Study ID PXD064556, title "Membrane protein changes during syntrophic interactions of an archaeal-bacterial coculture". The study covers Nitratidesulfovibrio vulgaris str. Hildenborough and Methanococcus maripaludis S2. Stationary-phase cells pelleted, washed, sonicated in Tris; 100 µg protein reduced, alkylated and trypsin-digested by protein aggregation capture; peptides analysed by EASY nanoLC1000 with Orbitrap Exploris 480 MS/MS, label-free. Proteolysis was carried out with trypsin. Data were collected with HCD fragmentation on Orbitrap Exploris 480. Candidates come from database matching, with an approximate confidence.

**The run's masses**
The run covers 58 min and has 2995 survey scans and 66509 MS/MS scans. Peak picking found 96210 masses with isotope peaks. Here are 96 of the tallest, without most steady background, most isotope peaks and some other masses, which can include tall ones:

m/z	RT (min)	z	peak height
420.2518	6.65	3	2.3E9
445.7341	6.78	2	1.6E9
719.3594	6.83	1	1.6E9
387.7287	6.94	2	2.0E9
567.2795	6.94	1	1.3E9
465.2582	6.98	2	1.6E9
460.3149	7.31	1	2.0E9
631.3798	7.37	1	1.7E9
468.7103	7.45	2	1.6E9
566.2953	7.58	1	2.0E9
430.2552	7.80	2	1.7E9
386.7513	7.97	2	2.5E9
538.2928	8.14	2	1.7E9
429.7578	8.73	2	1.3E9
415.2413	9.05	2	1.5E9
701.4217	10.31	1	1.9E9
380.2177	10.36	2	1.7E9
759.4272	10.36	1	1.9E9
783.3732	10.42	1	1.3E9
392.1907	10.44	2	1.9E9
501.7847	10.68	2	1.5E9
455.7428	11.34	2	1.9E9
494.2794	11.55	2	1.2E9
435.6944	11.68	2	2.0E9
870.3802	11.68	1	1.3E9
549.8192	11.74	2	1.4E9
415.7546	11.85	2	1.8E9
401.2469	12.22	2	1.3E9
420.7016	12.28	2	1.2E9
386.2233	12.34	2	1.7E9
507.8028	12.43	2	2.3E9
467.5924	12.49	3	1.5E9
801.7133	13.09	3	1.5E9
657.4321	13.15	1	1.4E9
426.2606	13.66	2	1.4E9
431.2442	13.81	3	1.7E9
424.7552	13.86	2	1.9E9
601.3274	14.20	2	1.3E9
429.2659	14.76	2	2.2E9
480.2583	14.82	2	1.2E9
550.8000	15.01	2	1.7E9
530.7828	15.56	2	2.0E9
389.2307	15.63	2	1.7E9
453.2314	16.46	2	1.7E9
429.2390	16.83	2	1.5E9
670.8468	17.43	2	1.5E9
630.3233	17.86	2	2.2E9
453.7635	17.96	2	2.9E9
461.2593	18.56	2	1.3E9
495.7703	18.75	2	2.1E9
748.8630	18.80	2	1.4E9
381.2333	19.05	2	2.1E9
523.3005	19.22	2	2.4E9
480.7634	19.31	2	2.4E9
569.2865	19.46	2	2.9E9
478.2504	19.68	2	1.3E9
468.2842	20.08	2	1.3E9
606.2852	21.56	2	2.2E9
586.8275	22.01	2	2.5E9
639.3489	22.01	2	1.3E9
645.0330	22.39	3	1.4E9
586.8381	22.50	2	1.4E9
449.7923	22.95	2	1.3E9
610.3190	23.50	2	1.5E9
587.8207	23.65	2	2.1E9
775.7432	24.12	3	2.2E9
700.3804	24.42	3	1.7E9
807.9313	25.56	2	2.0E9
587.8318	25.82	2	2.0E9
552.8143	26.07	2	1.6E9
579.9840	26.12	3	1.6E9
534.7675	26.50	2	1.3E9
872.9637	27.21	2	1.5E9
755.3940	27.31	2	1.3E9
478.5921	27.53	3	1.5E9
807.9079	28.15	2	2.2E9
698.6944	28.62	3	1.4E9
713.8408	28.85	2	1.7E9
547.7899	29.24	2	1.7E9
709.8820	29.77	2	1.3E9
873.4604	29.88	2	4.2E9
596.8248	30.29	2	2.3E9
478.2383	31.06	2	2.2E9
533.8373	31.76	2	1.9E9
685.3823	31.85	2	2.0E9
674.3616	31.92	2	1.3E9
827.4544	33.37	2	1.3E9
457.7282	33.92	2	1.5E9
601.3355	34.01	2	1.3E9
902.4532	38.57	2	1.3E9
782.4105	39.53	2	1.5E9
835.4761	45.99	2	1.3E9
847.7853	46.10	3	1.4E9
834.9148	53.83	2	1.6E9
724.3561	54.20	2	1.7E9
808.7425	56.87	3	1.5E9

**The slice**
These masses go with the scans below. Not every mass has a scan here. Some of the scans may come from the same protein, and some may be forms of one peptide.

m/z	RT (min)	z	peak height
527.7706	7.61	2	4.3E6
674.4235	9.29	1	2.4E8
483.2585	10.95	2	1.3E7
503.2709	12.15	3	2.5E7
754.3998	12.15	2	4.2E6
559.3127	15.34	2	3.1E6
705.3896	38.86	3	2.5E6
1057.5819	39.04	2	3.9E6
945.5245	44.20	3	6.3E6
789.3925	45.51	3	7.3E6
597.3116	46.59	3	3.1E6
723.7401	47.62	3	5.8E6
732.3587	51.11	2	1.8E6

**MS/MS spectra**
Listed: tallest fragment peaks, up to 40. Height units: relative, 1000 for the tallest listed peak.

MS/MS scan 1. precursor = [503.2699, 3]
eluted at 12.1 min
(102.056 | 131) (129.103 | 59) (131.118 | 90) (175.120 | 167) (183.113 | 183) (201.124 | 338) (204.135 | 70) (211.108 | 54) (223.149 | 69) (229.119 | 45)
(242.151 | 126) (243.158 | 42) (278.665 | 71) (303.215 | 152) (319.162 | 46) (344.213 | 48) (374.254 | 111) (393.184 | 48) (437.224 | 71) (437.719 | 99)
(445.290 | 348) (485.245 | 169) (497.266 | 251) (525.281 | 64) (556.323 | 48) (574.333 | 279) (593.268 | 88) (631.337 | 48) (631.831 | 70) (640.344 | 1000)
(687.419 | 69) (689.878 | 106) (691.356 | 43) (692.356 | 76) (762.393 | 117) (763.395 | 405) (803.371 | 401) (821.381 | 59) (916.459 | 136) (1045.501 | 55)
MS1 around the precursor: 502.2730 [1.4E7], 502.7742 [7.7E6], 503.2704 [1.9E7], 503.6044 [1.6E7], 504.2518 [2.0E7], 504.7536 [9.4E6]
Fragment ions: a(1) 102.056; y(1) 175.120; a(2) 201.124; b(2)-H2O 211.108; y(4)++ 223.149; b(2) 229.119; y(5)-H2O++ 278.665; y(2) 303.215; y(6)++ 344.213; y(3) 374.254; y(4) 445.290; parent-H2O+++ 497.266; b(5)-H2O 525.281; y(5)-H2O 556.323; y(5) 574.333; y(11)-H2O++ 631.337; y(11)-NH3++ 631.831; y(11)++ 640.344; y(6) 687.419; y(12)++ 689.878; b(7)-H2O 803.371; b(7) 821.381; b(8)-H2O 916.459; b(9)-H2O 1045.501
First choice: EVGTRYDIEAAKR
Confidence: confident, 99%

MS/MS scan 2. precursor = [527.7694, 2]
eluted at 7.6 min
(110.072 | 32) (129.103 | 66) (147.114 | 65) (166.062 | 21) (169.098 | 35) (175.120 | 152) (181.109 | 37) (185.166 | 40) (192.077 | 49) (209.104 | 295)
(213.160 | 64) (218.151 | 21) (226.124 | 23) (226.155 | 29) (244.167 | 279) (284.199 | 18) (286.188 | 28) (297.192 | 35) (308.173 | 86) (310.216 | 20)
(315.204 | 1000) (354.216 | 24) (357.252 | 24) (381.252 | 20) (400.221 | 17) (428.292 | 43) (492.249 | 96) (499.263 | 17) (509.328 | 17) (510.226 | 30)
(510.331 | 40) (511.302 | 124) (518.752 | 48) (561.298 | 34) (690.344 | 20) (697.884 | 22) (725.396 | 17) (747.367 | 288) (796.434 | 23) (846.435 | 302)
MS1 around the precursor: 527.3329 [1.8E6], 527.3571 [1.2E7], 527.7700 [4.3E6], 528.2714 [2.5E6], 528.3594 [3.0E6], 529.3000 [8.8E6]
Fragment ions: H immonium 110.072; y(1) 175.120; a(2) 181.109; b(2) 209.104; b(3) 308.173; y(9)++ 492.249; y(5) 561.298; y(6) 690.344; y(7) 747.367; y(8) 846.435
First choice: AHVGEVEASR
Confidence: confident, 99%

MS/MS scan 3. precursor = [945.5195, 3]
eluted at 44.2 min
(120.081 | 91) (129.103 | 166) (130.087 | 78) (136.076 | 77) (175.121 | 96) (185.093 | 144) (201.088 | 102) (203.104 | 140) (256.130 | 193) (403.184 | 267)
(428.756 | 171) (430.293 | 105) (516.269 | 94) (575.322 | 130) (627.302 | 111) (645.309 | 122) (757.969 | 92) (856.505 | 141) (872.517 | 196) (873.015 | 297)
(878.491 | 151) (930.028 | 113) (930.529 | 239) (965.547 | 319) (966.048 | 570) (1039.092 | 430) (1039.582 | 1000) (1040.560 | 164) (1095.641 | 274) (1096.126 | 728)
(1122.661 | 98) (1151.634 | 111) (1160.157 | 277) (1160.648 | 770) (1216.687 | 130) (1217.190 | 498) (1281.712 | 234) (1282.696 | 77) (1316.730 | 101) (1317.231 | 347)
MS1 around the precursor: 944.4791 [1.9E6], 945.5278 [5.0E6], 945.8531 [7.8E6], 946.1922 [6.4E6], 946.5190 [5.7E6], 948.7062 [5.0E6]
Fragment ions: F immonium 120.081; y(1) 175.121; b(2)-H2O 185.093; b(2) 203.104; b(3)-H2O 256.130; b(4) 403.184; y(7)++ 428.756; y(3) 430.293; b(5) 516.269; b(6)-H2O 627.302; b(6) 645.309; y(7) 856.505; y(15)++ 872.517; y(15)++ M+1 873.015; y(16)++ 930.028; y(16)++ M+1 930.529; y(17)++ 965.547; y(17)++ M+1 966.048; y(20)-NH3++ 1151.634; y(21)++ 1216.687; y(23)++ 1316.730
First choice: TTAELELFADTEKGVLFIPTLDVRR
Confidence: probable, 90%

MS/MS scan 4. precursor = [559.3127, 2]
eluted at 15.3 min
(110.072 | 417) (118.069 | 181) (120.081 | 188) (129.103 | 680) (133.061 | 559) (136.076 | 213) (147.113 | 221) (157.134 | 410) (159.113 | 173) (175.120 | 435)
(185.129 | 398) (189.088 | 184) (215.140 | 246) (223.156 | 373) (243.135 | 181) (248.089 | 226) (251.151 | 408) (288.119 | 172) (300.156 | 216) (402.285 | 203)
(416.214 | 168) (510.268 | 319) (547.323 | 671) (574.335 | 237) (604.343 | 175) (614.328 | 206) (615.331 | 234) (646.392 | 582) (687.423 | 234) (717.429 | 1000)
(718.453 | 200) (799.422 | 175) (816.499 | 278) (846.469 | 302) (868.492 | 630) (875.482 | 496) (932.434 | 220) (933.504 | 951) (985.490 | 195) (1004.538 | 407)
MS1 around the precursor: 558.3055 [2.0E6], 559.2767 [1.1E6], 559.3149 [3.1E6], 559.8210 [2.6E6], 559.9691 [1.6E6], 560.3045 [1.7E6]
Fragment ions: a(2) 157.134; y(1) 175.120; b(2) 185.129; internal ASE 288.119; internal EAV 300.156; y(5) 547.323; y(6) 646.392; y(7) 717.429; y(8) 846.469; y(9) 933.504; y(10) 1004.538
First choice: LASEAVTTAVR
Confidence: probable, 90%

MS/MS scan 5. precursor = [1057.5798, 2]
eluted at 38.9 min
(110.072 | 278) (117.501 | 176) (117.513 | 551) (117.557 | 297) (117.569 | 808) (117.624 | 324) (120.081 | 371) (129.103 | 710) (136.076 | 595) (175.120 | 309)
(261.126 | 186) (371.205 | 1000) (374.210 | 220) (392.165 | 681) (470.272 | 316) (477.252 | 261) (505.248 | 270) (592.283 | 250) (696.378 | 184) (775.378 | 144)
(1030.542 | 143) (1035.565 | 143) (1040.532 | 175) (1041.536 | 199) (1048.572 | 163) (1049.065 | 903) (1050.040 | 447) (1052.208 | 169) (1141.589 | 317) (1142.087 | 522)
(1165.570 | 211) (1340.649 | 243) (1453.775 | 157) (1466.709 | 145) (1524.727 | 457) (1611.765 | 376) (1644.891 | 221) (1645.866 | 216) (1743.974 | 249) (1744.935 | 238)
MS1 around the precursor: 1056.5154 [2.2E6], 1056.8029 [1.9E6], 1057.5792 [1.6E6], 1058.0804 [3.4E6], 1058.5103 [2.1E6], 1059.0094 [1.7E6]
Fragment ions: Y immonium 136.076; y(1) 175.120; b(3) 371.205; b(4) 470.272; b(6) 696.378; b(9)-H2O 1040.532; b(9)-H2O M+1 1041.536; parent-H2O++ 1048.572; parent-NH3++ 1049.065; y(16) 1644.891
First choice: RVDVPEQYAVANAIGAALTR
Confidence: possible, 60%

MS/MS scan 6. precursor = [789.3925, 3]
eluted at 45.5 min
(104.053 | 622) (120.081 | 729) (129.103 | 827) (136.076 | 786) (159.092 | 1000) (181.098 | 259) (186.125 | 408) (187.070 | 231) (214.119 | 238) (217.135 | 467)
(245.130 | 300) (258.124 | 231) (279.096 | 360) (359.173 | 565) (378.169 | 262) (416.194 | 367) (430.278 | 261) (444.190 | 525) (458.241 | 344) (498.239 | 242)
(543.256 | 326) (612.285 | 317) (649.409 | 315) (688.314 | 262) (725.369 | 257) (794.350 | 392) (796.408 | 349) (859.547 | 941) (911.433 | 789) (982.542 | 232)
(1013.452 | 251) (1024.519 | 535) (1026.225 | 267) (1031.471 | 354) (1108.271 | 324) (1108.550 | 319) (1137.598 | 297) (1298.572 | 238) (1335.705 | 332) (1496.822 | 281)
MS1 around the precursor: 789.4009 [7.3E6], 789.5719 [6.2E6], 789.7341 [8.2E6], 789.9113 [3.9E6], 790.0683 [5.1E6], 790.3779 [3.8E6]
Fragment ions: M immonium 104.053; y(1)-H2O 129.103; Y immonium 136.076; y(2)-H2O 186.125; y(4) 498.239; y(5) 612.285; b(7) 688.314; y(6) 725.369; y(7) 796.408; y(8) 911.433; b(11)-H2O 1013.452; y(9) 1024.519; b(11) 1031.471; y(10) 1137.598; y(12) 1335.705
First choice: MGPSMALGGTQPTLIDALNYMGK
Confidence: probable, 90%

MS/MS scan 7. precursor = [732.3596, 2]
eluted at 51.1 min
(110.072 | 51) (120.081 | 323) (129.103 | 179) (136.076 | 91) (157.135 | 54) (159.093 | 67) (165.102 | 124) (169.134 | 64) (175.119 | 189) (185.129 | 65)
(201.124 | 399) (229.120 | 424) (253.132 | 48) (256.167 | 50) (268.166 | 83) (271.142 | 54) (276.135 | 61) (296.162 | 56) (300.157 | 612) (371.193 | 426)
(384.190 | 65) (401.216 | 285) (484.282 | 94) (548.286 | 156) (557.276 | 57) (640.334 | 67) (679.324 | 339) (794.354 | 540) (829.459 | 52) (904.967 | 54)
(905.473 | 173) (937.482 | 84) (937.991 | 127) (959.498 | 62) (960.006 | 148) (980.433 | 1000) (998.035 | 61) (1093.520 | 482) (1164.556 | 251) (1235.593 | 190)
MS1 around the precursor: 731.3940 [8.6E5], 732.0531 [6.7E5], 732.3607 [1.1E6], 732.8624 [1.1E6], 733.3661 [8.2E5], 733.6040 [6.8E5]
Fragment ions: F immonium 120.081; internal LA-CO 157.135; W immonium 159.093; y(1) 175.119; internal LA 185.129; a(2) 201.124; b(2) 229.120; internal LAA 256.167; b(3) 300.157; b(4) 371.193; y(3)-NH3 384.190; y(3) 401.216; b(5) 484.282; y(4) 548.286; y(5) 679.324; y(6) 794.354; y(7) 980.433; y(8) 1093.520; y(9) 1164.556; y(10) 1235.593
First choice: DLAALWDMFPER
Confidence: confident, 99%

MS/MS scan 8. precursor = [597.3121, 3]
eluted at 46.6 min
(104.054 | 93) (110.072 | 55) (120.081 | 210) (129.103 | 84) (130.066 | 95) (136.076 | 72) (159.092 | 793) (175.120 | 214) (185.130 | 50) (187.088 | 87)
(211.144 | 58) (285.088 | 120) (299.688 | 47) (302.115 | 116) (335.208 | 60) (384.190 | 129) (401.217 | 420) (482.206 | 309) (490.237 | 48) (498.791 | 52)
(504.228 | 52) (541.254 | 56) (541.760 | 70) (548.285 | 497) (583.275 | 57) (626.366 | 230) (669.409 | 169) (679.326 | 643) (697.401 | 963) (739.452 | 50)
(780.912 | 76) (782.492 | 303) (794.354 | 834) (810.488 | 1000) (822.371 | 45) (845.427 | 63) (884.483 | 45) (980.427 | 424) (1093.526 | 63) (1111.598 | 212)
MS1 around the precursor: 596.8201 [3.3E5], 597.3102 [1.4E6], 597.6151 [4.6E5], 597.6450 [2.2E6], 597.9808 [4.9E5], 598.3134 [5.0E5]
Compared with scan 7, the neutral mass is about 326.21 Da heavier. The peaks in common include scan 7's y(1), y(3), y(4), y(5), y(6), y(7) and y(8). Shifted by that mass: scan 7's b(3) to 626.366 (b(6) here), b(4) to 697.401 (b(7) here), b(5) to 810.488 (b(8) here).
Fragment ions: M immonium 104.054; F immonium 120.081; W immonium 159.092; y(1) 175.120; internal LA 185.130; internal WD 302.115; y(3)-NH3 384.190; y(3) 401.217; y(7)-NH3++ 482.206; b(9)++ 498.791; y(4) 548.285; b(6) 626.366; a(7) 669.409; y(5) 679.326; b(7) 697.401; a(8) 782.492; y(6) 794.354; b(8) 810.488; y(7) 980.427; y(8) 1093.526; b(10) 1111.598
First choice: GIRDLAALWDMFPER
Confidence: confident, 99%

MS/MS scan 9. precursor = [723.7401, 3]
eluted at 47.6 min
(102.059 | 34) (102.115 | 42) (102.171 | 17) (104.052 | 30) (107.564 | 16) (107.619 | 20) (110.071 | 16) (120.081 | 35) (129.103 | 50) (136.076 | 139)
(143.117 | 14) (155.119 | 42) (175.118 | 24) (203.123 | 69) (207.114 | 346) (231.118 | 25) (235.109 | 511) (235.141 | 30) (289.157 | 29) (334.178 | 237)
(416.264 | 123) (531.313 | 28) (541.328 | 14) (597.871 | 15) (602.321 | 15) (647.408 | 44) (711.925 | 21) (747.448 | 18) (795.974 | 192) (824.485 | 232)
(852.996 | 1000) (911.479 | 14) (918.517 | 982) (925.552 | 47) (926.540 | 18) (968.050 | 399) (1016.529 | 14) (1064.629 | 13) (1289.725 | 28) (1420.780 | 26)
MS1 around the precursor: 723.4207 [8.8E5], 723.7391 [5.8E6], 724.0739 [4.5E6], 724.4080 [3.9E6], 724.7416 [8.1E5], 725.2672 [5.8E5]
Fragment ions: M immonium 104.052; Y immonium 136.076; y(1) 175.118; internal VM-CO 203.123; a(2) 207.114; internal VM 231.118; b(2) 235.109; b(3) 334.178; y(4) 416.264; y(10)++ 541.328; y(11)++ 597.871; y(12)++ 647.408; y(13)++ 711.925; y(14)++ 747.448; y(15)++ 795.974; y(16)++ 824.485; y(17)++ 852.996; y(18)++ 918.517; y(9) 925.552; y(19)++ 968.050; y(10)-NH3 1064.629
First choice: AYVMGGPAEVLRPLLADALGR
Confidence: confident, 99%

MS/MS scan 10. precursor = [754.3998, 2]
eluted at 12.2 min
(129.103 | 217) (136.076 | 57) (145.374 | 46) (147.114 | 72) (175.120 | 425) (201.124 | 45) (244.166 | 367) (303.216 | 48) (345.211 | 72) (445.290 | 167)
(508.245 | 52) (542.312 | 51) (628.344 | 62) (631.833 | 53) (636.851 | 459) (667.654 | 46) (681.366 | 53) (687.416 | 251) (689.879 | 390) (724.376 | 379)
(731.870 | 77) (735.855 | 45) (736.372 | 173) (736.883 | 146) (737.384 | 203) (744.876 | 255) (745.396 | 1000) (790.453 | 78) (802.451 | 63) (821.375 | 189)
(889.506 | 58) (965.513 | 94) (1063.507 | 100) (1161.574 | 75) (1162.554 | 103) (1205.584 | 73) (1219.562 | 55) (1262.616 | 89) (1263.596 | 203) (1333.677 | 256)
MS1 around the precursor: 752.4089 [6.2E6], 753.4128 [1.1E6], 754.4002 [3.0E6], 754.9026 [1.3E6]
Same neutral mass as scan 1, at another charge and at about the same time. Recurring here: scan 1's b(7), y(1), y(2), y(4), y(6) and y(12)++.
Fragment ions: Y immonium 136.076; y(1) 175.120; a(2) 201.124; y(2) 303.216; y(4) 445.290; y(11)-NH3++ 631.833; y(12)-NH3++ 681.366; y(6) 687.416; y(12)++ 689.879; parent-H2O++ 745.396; y(7) 802.451; b(7) 821.375; y(8) 965.513; b(9) 1063.507; b(11) 1205.584; b(12) 1333.677
First choice: EVGTRYDIEAAKR
Confidence: confident, 99%

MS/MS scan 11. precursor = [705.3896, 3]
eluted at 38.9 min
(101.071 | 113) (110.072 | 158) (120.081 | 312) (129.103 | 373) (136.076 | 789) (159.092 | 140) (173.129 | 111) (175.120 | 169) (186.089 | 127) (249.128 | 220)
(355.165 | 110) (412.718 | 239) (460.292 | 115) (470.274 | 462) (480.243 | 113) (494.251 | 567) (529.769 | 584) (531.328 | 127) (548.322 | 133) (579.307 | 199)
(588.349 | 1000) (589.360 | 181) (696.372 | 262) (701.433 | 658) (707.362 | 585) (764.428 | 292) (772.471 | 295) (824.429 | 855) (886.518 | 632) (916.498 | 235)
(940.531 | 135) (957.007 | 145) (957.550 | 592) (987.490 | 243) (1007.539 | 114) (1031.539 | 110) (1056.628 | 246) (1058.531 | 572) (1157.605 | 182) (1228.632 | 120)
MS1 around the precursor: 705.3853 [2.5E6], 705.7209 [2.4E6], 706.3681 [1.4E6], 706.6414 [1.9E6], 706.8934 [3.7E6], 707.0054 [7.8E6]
Fragment ions: Q immonium 101.071; b(2)-NH3++ 120.081; Y immonium 136.076; y(1) 175.120; internal AN 186.089; internal PEQ 355.165; b(7)++ 412.718; y(4) 460.292; b(4) 470.274; b(8)++ 494.251; b(9)++ 529.769; y(5) 531.328; b(10)++ 579.307; y(6) 588.349; b(6) 696.372; y(7) 701.433; b(13)++ 707.362; y(8) 772.471; b(7) 824.429; y(9) 886.518; y(10)-NH3 940.531; y(10) 957.550; b(8) 987.490; y(11) 1056.628; b(9) 1058.531; b(10) 1157.605; b(11) 1228.632
First choice: RVDVPEQYAVANAIGAALTR
Confidence: confident, 99%

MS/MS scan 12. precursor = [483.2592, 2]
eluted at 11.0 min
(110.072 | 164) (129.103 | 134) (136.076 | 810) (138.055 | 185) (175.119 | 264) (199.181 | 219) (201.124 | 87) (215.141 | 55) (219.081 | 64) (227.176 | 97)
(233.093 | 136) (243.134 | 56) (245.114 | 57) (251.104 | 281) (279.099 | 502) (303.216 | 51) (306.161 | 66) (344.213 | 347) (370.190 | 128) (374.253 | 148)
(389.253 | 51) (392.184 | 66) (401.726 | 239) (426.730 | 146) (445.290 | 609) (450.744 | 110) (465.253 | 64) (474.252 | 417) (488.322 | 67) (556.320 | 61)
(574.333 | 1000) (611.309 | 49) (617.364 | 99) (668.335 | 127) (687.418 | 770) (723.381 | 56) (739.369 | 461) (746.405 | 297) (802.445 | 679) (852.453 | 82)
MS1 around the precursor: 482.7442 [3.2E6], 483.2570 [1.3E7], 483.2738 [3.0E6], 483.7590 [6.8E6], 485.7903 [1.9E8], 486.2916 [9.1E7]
Relative to scan 10, this peptide measures about 542.28 Da lighter. The peaks in common include that scan's y(1), y(2), y(4), y(6) and y(7). Moved by the same mass: scan 10's b(7) to 279.099 (b(2) here).
Fragment ions: Y immonium 136.076; y(1) 175.119; internal IE-CO 215.141; internal IE 243.134; a(2) 251.104; b(2) 279.099; y(2) 303.216; y(6)++ 344.213; y(3) 374.253; b(3) 392.184; y(7)++ 401.726; y(4) 445.290; parent-H2O++ 474.252; y(5)-H2O 556.320; y(5) 574.333; y(6) 687.418; y(7) 802.445
First choice: YDIEAAKR
Confidence: confident, 99%

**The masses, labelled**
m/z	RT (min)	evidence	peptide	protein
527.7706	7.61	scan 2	AHVGEVEASR	Hydantoinase/oxoprolinase family protein (Q729V7)
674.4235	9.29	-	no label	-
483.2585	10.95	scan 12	YDIEAAKR	Hydantoinase/oxoprolinase family protein (Q729V7)
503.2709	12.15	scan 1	EVGTRYDIEAAKR	Hydantoinase/oxoprolinase family protein (Q729V7)
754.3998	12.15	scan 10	EVGTRYDIEAAKR	Hydantoinase/oxoprolinase family protein (Q729V7)
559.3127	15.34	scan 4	LASEAVTTAVR	Hydantoinase/oxoprolinase family protein (Q729V7)
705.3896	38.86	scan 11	RVDVPEQYAVANAIGAALTR	Hydantoinase/oxoprolinase family protein (Q729V7)
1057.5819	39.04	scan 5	RVDVPEQYAVANAIGAALTR (uncertain)	Hydantoinase/oxoprolinase family protein (Q729V7), if the peptide is right
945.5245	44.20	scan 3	TTAELELFADTEKGVLFIPTLDVRR	Hydantoinase/oxoprolinase family protein (Q729V7)
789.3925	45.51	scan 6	MGPSMALGGTQPTLIDALNYMGK	Hydantoinase/oxoprolinase family protein (Q729V7)
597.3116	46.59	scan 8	GIRDLAALWDMFPER	Hydantoinase/oxoprolinase family protein (Q729V7)
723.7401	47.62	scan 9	AYVMGGPAEVLRPLLADALGR	Hydantoinase/oxoprolinase family protein (Q729V7)
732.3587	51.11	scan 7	DLAALWDMFPER	Hydantoinase/oxoprolinase family protein (Q729V7)

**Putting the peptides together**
- Scans 1, 2, 3, 4, 6, 7, 8, 9, 10, 11 and 12: 10 peptides of Hydantoinase/oxoprolinase family protein (DVU_2240, Q729V7, Nitratidesulfovibrio vulgaris). These scans cover residues 322-354, 356-381 and 416-494 of its 550 residues. Scan 5 may belong here too.